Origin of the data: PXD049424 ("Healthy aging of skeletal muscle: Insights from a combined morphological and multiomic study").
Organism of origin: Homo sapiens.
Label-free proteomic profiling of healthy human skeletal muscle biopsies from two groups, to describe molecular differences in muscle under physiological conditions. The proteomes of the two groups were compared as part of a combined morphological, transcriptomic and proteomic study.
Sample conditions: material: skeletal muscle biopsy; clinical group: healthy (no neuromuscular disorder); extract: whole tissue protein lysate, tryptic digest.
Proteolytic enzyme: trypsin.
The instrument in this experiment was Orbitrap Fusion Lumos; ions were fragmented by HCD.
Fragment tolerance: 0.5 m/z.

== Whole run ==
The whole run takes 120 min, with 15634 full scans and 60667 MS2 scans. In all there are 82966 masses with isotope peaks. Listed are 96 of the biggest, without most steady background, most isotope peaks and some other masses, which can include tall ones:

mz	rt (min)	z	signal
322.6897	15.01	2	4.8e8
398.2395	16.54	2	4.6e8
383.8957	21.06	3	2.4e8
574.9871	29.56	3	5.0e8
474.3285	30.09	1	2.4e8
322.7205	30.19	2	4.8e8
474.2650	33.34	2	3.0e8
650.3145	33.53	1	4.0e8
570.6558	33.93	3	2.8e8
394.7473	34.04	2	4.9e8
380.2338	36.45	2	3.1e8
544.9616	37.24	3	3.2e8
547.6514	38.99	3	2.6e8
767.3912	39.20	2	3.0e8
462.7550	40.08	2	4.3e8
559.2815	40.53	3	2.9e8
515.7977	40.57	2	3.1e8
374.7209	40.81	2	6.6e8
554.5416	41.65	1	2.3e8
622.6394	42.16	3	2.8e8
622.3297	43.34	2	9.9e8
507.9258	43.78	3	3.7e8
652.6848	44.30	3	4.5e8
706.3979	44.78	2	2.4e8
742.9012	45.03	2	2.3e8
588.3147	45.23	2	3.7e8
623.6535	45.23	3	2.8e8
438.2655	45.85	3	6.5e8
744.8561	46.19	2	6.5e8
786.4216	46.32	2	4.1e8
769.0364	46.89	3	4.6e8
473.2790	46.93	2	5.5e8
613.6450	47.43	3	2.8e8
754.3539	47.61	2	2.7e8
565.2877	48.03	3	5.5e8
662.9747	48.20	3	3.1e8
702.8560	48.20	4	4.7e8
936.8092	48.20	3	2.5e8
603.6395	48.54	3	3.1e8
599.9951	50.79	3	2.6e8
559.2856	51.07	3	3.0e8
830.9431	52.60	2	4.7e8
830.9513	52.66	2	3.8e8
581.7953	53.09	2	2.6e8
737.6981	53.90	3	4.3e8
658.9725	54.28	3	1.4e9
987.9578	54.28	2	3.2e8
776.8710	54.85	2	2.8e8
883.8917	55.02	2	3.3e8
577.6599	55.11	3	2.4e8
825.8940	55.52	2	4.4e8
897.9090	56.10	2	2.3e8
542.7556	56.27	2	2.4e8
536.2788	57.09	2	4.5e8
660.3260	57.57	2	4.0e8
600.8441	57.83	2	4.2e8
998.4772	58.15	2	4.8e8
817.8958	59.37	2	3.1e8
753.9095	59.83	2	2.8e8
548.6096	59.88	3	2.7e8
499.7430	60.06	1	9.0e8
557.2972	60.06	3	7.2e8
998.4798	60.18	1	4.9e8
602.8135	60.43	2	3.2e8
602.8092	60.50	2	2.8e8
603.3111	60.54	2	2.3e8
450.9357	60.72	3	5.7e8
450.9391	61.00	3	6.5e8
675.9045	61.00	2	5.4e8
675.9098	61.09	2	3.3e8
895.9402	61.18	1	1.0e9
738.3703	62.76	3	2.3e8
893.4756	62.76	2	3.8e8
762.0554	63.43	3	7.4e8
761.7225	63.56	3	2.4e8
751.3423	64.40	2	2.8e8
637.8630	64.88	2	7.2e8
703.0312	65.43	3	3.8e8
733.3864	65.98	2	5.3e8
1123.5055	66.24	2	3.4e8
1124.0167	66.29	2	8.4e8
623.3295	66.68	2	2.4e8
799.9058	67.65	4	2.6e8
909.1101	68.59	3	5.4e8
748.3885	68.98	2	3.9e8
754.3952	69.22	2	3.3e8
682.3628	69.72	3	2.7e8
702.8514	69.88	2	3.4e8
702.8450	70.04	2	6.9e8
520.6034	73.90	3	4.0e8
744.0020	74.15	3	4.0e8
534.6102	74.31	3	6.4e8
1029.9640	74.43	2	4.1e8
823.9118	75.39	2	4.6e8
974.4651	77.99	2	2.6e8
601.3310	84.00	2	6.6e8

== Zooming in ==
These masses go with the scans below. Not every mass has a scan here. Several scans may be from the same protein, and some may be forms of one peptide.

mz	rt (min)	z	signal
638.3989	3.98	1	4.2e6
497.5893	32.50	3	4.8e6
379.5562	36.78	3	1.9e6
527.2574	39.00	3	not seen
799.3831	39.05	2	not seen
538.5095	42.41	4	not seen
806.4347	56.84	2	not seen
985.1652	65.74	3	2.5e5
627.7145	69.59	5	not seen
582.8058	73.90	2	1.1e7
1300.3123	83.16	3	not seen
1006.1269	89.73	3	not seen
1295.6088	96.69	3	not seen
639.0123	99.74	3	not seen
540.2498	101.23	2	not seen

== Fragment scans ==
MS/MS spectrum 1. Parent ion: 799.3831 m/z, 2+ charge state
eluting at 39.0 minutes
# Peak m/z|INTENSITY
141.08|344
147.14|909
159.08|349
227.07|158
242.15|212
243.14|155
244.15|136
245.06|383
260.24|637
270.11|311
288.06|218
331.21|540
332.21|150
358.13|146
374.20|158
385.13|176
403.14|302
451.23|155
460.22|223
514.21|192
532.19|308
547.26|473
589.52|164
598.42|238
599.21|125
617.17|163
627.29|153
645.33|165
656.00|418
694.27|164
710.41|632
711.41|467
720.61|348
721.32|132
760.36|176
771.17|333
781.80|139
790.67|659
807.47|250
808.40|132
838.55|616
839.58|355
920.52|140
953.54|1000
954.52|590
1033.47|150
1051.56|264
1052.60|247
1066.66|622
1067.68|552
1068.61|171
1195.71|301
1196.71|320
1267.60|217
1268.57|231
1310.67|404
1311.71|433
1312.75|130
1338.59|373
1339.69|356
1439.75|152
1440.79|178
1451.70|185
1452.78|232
Fragment ions:
| m/z | ion |
|---|---|
| 953.54 | y8 |
| 147.14 | y1 |
| 790.67 | precursor-H2O^2 |
| 260.24 | y2 |
| 710.41 | y6 |
| 1066.66 | y9 |
| 838.55 | y7 |
| 954.52 | y8 13C |
| 331.21 | y3 |
| 547.26 | y5 |
| 656.00 | y11^2 |
| 1310.67 | y11 |
| 1338.59 | b12 |
| 1339.69 | b12 13C |
| 839.58 | y7 13C |
| 159.08 | b2 |
| 720.61 | y12^2 |
| 141.08 | b2-H2O |
| 771.17 | y13^2 |
| 270.11 | b3-H2O |
| 532.19 | b5 |
| 403.14 | b4 |
| 1195.71 | y10 |
| 1051.56 | b9 |
| 598.42 | y10^2 |
| 460.22 | y4 |
| 288.06 | b3 |
| 1267.60 | b11 |
| 242.15 | y2-H2O |
| 514.21 | b5-H2O |
| 1451.70 | b13 |
| 760.36 | b7 |
| 385.13 | b4-H2O |
| 645.33 | b6 |
| 589.52 | y10-H2O^2 |
| 627.29 | b6-H2O |
| 1439.75 | y12 |
| 1033.47 | b9-H2O |
ID: GTEDELDKYSEALK, 99%
Protein: Tropomyosin alpha-3 chain (TPM3, P06753) (or a close relative)

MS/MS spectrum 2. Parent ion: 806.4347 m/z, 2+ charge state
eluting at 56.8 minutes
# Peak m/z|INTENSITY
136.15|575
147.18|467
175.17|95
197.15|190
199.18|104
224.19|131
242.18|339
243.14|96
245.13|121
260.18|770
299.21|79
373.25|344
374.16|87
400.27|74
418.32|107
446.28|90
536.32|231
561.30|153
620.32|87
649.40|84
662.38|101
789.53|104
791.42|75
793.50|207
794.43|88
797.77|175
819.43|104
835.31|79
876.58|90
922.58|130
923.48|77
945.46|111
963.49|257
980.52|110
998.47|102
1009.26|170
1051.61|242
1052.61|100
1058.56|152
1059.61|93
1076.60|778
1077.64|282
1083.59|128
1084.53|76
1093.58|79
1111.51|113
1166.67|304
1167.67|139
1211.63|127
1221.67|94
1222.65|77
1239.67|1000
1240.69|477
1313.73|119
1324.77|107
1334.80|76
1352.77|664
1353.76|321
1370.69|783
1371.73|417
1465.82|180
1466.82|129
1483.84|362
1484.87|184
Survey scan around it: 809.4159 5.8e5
Fragment ions:
| m/z | ion |
|---|---|
| 1239.67 | b11 |
| 1370.69 | y12 |
| 1076.60 | b10 |
| 260.18 | y2 |
| 1352.77 | b12 |
| 136.15 | imm Y |
| 1240.69 | b11 13C |
| 147.18 | y1 |
| 1371.73 | y12 13C |
| 1483.84 | y13 |
| 373.25 | y3 |
| 242.18 | b2 |
| 1353.76 | b12 13C |
| 1166.67 | y10 |
| 1077.64 | b10 13C |
| 963.49 | b9 |
| 1051.61 | y9 |
| 536.32 | y4 |
| 793.50 | y7 |
| 1484.87 | y13 13C |
| 1465.82 | b13 |
| 797.77 | precursor-H2O^2 |
| 561.30 | b5 |
| 1058.56 | b10-H2O |
| 1167.67 | y10 13C |
| 224.19 | b2-H2O |
| 922.58 | y8 |
| 1211.63 | a11 |
| 1313.73 | y11 |
| 945.46 | b9-H2O |
| 418.32 | a4 |
| 819.43 | b7 |
| 662.38 | a6 |
| 1052.61 | y9 13C |
| 1221.67 | b11-H2O |
| 1059.61 | b10-H2O 13C |
| 446.28 | b4 |
| 876.58 | b8 |
| 794.43 | y7 13C |
| 374.16 | y3 13C |
| 620.32 | b11^2 |
| 649.40 | y5 |
| 299.21 | b3 |
| 923.48 | y8 13C |
| 1334.80 | b12-H2O |
| 791.42 | a7 |
ID: KLGFDEEGSLYILK, 99%
Protein: Calsequestrin-2 (CASQ2, O14958)

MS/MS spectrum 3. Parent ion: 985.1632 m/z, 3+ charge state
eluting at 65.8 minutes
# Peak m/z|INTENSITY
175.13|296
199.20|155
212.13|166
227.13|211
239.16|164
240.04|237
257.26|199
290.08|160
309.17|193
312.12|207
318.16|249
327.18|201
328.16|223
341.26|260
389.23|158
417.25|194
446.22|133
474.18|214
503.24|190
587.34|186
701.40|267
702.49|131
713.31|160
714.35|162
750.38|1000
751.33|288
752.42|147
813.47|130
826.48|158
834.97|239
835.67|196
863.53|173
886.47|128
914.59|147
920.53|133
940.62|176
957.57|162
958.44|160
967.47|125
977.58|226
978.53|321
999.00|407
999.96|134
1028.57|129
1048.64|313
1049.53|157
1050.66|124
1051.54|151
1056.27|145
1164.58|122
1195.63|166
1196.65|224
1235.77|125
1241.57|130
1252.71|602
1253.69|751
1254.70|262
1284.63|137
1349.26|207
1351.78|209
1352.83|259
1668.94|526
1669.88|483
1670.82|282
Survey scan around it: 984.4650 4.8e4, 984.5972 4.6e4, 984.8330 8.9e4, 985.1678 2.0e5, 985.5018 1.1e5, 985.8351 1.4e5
Fragment ions:
| m/z | ion |
|---|---|
| 750.38 | y6 |
| 1252.71 | y11 |
| 1668.94 | y15 |
| 1669.88 | y15 13C |
| 999.00 | y18^2 |
| 978.53 | precursor-H2O^3 |
| 1048.64 | y9 |
| 175.13 | y1 |
| 751.33 | y6 13C |
| 834.97 | y15^2 |
| 977.58 | y8 |
| 1351.78 | y12 |
| 312.12 | y2 |
| 327.18 | y5^2 |
| 257.26 | b2 |
| 863.53 | y7 |
| 1195.63 | y10 |
| 239.16 | b2-H2O |
| 957.57 | b8 |
| 713.31 | b6-NH3 |
| 1049.53 | y9 13C |
| 1284.63 | b11 |
| 1235.77 | y11-NH3 |
ID: QQPTQFINPETPGYVGFANLPNQVHR selected as M+1, 30% / QQPTQFINPETPGYVGFAN[+0.9840]LPNQVHR, 30% / QQPTQFIN[+0.9840]PETPGYVGFANLPNQVHR, 15% / QQPTQ[+0.9840]FINPETPGYVGFANLPNQVHR, 10% / something unlisted, 15%
Protein: Septin-2 (SEPTIN2, Q15019), if the peptide is right

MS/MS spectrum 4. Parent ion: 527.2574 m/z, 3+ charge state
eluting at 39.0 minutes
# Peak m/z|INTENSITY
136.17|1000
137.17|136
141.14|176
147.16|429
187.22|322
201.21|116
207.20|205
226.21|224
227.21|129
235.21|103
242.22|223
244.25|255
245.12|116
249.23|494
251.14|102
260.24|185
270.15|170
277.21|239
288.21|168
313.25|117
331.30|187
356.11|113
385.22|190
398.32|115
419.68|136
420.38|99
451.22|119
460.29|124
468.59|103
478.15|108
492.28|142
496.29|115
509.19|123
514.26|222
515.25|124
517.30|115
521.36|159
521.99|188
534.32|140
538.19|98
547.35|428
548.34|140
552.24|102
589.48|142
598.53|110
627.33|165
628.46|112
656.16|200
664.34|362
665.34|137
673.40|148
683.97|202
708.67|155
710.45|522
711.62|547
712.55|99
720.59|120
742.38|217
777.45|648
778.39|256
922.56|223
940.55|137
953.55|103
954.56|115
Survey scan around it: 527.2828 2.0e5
Fragment ions:
| m/z | ion |
|---|---|
| 136.17 | imm Y |
| 711.62 | y12^2 |
| 710.45 | y6 |
| 147.16 | y1 |
| 547.35 | y5 |
| 242.22 | y2-H2O |
| 514.26 | b5 |
| 742.38 | b7 |
| 385.22 | b4 |
| 331.30 | y3 |
| 260.24 | y2 |
| 141.14 | b2-H2O |
| 270.15 | b3-H2O |
| 288.21 | b3 |
| 627.33 | b6 |
| 521.36 | precursor-H2O^3 |
| 548.34 | y5 13C |
| 460.29 | y4 |
| 313.25 | y3-H2O |
| 517.30 | b9^2 |
| 598.53 | y10^2 |
| 953.55 | y8 |
ID: GTED[-18.0106]ELDKYSEALK, 40% / GT[-18.0106]EDELDKYSEALK, 20% / GTEDE[-18.0106]LDKYSEALK, 10% / GTE[-18.0106]DELDKYSEALK, 10% / something unlisted, 20%
The fragments leave the site open.
Protein: Tropomyosin alpha-3 chain (TPM3, P06753) (or a close relative)

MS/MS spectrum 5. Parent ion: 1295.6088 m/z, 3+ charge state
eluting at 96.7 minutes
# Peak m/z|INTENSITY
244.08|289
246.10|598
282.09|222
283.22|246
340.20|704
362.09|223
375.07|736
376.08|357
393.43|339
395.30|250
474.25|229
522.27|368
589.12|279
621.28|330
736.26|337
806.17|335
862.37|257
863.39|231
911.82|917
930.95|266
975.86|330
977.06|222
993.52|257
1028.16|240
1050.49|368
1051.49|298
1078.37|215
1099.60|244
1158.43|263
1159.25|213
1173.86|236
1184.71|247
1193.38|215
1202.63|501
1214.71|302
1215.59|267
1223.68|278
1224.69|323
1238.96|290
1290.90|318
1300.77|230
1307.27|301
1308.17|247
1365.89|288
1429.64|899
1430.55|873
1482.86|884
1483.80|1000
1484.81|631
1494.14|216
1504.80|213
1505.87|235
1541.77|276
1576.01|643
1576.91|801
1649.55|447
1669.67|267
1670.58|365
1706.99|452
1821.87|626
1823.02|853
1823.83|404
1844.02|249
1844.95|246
Fragment ions:
| m/z | ion |
|---|---|
| 1483.80 | y12 13C |
| 1429.64 | y24^2 |
| 1482.86 | y12 |
| 1823.02 | y15 13C |
| 375.07 | b3 |
| 1576.01 | b26^2 |
| 1821.87 | y15 |
| 246.10 | b2 or y2 |
| 1050.49 | y26^3 |
| 522.27 | y4 |
| 736.26 | b6 |
| 806.17 | y13^2 |
| 975.86 | b16^2 |
| 621.28 | y5 |
| 1307.27 | y22^2 |
| 589.12 | b5 |
| 1669.67 | b13 |
| 1099.60 | y19-H2O^2 or y27^3 |
| 474.25 | b4 |
| 1494.14 | y25^2 |
ID: MNEVDFYEPFMDEPIAIPNKPYTEEELVEFVK, carrying a sodium ion in place of a proton (+21.982 Da) at an undetermined site, 90%
Protein: Calsequestrin-2 (CASQ2, O14958)

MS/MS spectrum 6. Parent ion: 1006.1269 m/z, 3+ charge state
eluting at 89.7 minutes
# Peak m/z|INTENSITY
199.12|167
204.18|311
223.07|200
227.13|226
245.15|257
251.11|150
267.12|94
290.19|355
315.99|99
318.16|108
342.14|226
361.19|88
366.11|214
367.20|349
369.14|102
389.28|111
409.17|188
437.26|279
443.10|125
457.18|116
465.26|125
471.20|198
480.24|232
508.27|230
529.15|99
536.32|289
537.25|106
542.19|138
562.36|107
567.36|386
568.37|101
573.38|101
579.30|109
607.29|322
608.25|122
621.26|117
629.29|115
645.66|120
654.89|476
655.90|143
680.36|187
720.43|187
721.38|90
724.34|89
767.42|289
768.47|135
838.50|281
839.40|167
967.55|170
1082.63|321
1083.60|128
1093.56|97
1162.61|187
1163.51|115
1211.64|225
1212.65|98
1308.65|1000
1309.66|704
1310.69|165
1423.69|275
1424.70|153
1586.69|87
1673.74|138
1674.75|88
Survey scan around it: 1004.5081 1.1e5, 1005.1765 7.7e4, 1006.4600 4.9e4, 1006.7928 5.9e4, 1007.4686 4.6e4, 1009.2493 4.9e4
Fragment ions:
| m/z | ion |
|---|---|
| 1308.65 | y12 |
| 1309.66 | y12 13C |
| 654.89 | y12^2 |
| 567.36 | y5 |
| 290.19 | b3 |
| 367.20 | y3 |
| 607.29 | b6 |
| 1082.63 | y10 |
| 204.18 | y2 |
| 767.42 | y7 |
| 536.32 | b5 |
| 838.50 | y8 |
| 437.26 | b4 |
| 1423.69 | y13 |
| 480.24 | y4 |
| 1211.64 | y11 |
| 720.43 | b7 |
| 680.36 | y6 |
| 1162.61 | b11-H2O |
| 967.55 | y9 |
| 839.40 | y8 13C |
| 1424.70 | y13 13C |
| 1673.74 | y15 |
| 768.47 | y7 13C |
| 1083.60 | y10 13C |
| 608.25 | b6 13C |
| 1163.51 | b11-H2O 13C |
| 537.25 | b5 13C |
| 568.37 | y5 13C |
| 1212.65 | y11 13C |
| 1093.56 | b10 |
| 721.38 | b7 13C |
| 1674.75 | y15 13C |
| 1586.69 | y14 |
ID: AAFFVALDEESYSYDPEDEASLSLYGK, 99%
Protein: Carnitine O-palmitoyltransferase 1, muscle isoform (CPT1B, Q92523)

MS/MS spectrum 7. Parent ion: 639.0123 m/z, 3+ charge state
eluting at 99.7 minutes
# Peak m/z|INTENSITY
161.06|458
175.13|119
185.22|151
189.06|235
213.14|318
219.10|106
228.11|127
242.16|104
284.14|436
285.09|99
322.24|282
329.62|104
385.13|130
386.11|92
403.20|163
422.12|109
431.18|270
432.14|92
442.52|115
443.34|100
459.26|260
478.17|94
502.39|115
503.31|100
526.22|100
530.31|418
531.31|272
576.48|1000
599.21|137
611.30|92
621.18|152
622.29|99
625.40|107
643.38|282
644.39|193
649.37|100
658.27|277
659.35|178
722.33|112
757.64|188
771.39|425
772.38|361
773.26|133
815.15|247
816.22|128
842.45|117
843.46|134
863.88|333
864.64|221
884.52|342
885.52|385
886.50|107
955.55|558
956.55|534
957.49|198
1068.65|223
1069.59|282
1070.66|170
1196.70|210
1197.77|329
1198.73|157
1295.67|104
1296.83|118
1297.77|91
Fragment ions:
| m/z | ion |
|---|---|
| 576.48 | y15^3 |
| 955.55 | y8 |
| 161.06 | a2 |
| 771.39 | y6 |
| 530.31 | y4 |
| 884.52 | y7 |
| 863.88 | y15^2 |
| 322.24 | y2 |
| 643.38 | y5 |
| 459.26 | y3 |
| 815.15 | y14^2 |
| 189.06 | b2 |
| 1068.65 | y9 |
| 1196.70 | y10 |
| 757.64 | y13^2 |
| 175.13 | y1 |
| 625.40 | y5-H2O |
| 1295.67 | y11 |
| 478.17 | y8^2 |
ID: TSPDAFVQIALQLAHFR selected as M+1, 75% / TSPDAFVQ[+0.9840]IALQLAHFR, 10% / something unlisted, 15%
Deamidation and a 13C precursor both add about 1 Da.
Protein: Carnitine O-palmitoyltransferase 1, muscle isoform (CPT1B, Q92523)

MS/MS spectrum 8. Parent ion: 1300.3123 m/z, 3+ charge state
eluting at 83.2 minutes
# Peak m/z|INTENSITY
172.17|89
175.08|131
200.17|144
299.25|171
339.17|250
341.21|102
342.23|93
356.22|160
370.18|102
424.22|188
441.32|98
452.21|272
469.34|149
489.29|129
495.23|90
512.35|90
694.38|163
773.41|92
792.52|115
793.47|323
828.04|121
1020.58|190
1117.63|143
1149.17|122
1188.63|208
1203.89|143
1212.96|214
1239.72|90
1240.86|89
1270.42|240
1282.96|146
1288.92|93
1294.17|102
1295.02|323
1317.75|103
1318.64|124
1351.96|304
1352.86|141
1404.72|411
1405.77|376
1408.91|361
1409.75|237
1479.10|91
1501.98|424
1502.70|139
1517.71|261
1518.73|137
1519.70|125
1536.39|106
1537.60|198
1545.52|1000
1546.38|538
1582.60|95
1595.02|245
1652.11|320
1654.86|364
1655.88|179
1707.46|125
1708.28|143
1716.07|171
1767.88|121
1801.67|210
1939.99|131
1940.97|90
Fragment ions:
| m/z | ion |
|---|---|
| 1545.52 | y27^2 |
| 1501.98 | y26^2 |
| 1404.72 | y12 |
| 1405.77 | y12 13C |
| 1654.86 | y14 |
| 1408.91 | y25^2 |
| 793.47 | b8-NH3 |
| 1652.11 | y29^2 |
| 1351.96 | y24^2 |
| 452.21 | b5-NH3 |
| 1517.71 | y13 |
| 339.17 | b4-NH3 |
| 1595.02 | y28^2 |
| 1270.42 | y23^2 |
| 1212.96 | y22^2 |
| 1188.63 | y10 |
| 1655.88 | y14 13C |
| 299.25 | b3 |
| 1716.07 | y30^2 |
| 694.38 | b7-NH3 |
| 356.22 | b4 |
| 469.34 | b5 |
| 200.17 | b2 |
| 1117.63 | y9 |
| 1203.89 | y22-H2O^2 |
| 1518.73 | y13 13C |
| 175.08 | y1 |
| 1939.99 | y17 |
| 489.29 | y3 |
| 828.04 | y14^2 |
| 1767.88 | y15 |
| 792.52 | b8-H2O |
| 1536.39 | y27-H2O^2 |
| 1317.75 | y11 |
| 441.32 | a5 |
| 773.41 | y6 |
| 1940.97 | y17 13C |
| 172.17 | a2 |
ID: QAVGIQNVSWNYDQSAVVATLHLSEATENNVAWQR, 99%
Protein: Ubiquinone biosynthesis monooxygenase COQ6, mitochondrial (COQ6, Q9Y2Z9)

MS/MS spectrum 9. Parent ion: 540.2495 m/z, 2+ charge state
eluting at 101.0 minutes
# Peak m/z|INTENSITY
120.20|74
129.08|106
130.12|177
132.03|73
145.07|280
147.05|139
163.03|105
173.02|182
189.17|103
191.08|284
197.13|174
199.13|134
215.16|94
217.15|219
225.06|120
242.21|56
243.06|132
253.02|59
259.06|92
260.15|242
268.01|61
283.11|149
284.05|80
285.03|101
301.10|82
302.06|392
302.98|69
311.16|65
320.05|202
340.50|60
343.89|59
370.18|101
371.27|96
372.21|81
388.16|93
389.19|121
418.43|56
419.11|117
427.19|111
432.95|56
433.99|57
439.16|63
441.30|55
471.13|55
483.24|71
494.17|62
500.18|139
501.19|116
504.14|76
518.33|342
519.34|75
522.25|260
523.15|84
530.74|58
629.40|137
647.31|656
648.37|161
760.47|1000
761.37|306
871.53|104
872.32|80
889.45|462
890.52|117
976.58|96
Fragment ions:
| m/z | ion |
|---|---|
| 760.47 | y6 |
| 647.31 | y5 |
| 889.45 | y7 |
| 302.06 | b3-H2O |
| 518.33 | y4 |
| 761.37 | y6 13C |
| 191.08 | b2 |
| 260.15 | y2 |
| 320.05 | b3 |
| 173.02 | b2-H2O |
| 130.12 | y1-NH3 |
| 648.37 | y5 13C |
| 147.05 | y1 |
| 389.19 | y3 |
| 890.52 | y7 13C |
| 129.08 | y1-H2O |
| 163.03 | a2 |
| 976.58 | y8 |
| 519.34 | y4 13C |
| 242.21 | y2-H2O |
ID: CSELEEELK, 99%
Protein: Tropomyosin alpha-3 chain (TPM3, P06753)

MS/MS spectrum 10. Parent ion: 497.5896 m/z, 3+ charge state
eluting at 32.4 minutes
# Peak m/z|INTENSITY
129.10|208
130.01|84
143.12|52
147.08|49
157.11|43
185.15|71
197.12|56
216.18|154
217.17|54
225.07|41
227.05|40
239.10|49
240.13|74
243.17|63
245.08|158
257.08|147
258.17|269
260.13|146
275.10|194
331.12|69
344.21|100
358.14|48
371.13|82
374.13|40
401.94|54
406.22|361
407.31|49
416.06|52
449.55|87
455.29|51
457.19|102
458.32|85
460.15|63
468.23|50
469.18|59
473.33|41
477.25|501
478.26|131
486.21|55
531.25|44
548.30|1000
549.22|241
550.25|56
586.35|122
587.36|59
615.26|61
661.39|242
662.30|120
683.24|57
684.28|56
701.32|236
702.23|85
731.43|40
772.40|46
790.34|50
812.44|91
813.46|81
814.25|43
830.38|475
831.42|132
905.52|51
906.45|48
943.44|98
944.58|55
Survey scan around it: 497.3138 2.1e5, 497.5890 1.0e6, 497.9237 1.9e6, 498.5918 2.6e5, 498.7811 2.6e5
Fragment ions:
| m/z | ion |
|---|---|
| 548.30 | y5 |
| 477.25 | y4 |
| 830.38 | b7 |
| 406.22 | y3 |
| 258.17 | y2-NH3 |
| 661.39 | y6 |
| 549.22 | y5 13C |
| 701.32 | b6 |
| 129.10 | y1-H2O |
| 275.10 | y2 |
| 216.18 | b2 |
| 257.08 | y2-H2O |
| 831.42 | b7 13C |
| 478.26 | y4 13C |
| 586.35 | b5 |
| 662.30 | y6 13C |
| 457.19 | b4 |
| 344.21 | b3 |
| 943.44 | b8 |
| 702.23 | b6 13C |
| 331.12 | y6^2 |
| 587.36 | b5 13C |
| 944.58 | b8 13C |
| 905.52 | y8 |
| 790.34 | y7 |
| 147.08 | y1 |
| 239.10 | y4^2 |
| 407.31 | y3 13C |
| 772.40 | y7-H2O |
| 531.25 | y5-NH3 |
ID: SKQLEDELAAMQK, 99%
Protein: Tropomyosin alpha-3 chain (TPM3, P06753)

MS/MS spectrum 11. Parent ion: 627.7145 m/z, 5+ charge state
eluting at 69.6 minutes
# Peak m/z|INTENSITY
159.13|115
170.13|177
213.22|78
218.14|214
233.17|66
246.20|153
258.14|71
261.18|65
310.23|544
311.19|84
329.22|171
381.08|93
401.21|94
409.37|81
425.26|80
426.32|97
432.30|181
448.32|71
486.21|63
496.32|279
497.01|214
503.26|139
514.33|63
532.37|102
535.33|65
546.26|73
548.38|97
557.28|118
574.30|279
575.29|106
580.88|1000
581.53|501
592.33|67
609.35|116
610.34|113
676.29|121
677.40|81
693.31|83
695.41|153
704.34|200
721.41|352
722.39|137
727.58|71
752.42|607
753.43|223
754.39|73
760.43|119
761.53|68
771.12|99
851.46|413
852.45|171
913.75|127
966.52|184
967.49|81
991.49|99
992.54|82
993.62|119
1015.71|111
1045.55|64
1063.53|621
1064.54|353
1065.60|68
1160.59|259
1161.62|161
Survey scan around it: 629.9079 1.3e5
Fragment ions: none made
ID: unidentified

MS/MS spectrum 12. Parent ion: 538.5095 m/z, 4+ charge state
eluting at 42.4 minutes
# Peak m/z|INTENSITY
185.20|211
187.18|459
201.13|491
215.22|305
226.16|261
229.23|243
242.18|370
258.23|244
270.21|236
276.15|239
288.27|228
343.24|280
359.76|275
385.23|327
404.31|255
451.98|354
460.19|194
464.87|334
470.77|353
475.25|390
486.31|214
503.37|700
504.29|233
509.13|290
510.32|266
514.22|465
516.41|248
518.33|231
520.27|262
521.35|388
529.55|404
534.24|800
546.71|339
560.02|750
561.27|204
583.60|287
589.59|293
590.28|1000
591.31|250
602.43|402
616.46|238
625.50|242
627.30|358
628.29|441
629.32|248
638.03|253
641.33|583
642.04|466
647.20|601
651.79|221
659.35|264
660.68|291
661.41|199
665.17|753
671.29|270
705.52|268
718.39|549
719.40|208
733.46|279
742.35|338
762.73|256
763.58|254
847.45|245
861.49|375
Fragment ions:
| m/z | ion |
|---|---|
| 590.28 | y5 |
| 534.24 | precursor-H2O^4 |
| 665.17 | y17^3 |
| 560.02 | y10^2 |
| 641.33 | y11^2 |
| 718.39 | y6 |
| 514.22 | b5 |
| 475.25 | y4 |
| 627.30 | b6 |
| 470.77 | y12^3 |
| 546.71 | y14^3 |
| 742.35 | b7 |
| 385.23 | b4 |
| 359.76 | y6^2 |
| 705.52 | y12^2 |
| 404.31 | y3 |
| 591.31 | y5 13C |
| 516.41 | y9^2 |
| 625.50 | b11^2 |
| 276.15 | y2 |
| 288.27 | b3 |
| 651.79 | b12-H2O^2 |
| 719.40 | y6 13C |
ID: GTED[-18.0106]ELDKYSEALKDAQEK, 40% / GT[-18.0106]EDELDKYSEALKDAQEK, 20% / GTEDE[-18.0106]LDKYSEALKDAQEK, 10% / GTE[-18.0106]DELDKYSEALKDAQEK, 10% / something unlisted, 20%
The fragments leave the site open.
Protein: Tropomyosin alpha-3 chain (TPM3, P06753) (or a close relative), if the peptide is right

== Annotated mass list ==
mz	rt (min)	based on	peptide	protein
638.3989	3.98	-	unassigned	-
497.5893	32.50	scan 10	SKQLEDELAAMQK	TPM3
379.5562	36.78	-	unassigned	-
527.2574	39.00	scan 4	GTED[-18.0106]ELDKYSEALK (site uncertain)	TPM3 (or a close relative)
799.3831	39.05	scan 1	GTEDELDKYSEALK	TPM3 (or a close relative)
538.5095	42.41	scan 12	GTED[-18.0106]ELDKYSEALKDAQEK (only a guess)	TPM3 (or a close relative), if the peptide is right
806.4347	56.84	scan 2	KLGFDEEGSLYILK	CASQ2
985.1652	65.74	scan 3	QQPTQFINPETPGYVGFANLPNQVHR selected as M+1 (only a guess)	SEPTIN2, if the peptide is right
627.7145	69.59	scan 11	unassigned	-
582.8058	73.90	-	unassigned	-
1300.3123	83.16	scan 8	QAVGIQNVSWNYDQSAVVATLHLSEATENNVAWQR	COQ6
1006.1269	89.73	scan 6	AAFFVALDEESYSYDPEDEASLSLYGK	CPT1B
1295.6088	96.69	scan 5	MNEVDFYEPFMDEPIAIPNKPYTEEELVEFVK plus a sodium ion in place of a proton (+21.982 Da), site not determined	CASQ2
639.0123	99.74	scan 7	TSPDAFVQIALQLAHFR selected as M+1 (uncertain)	CPT1B
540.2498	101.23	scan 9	CSELEEELK	TPM3

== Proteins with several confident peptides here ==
- Scans 1, 4, 9 and 10: 3 peptides of Tropomyosin alpha-3 chain (TPM3, P06753). These scans cover residues 37-49, 53-66 and 191-199 of its 285 residues. 1 of the peptides could also come from a close relative. Scan 12 may belong here too.
- Scans 2 and 5: 2 peptides of Calsequestrin-2 (CASQ2, O14958). These scans cover residues 105-118 and 211-242 of its 399 residues.
- Scans 6 and 7: 2 peptides of Carnitine O-palmitoyltransferase 1, muscle isoform (CPT1B, Q92523). These scans cover residues 415-441 and 564-580 of its 772 residues.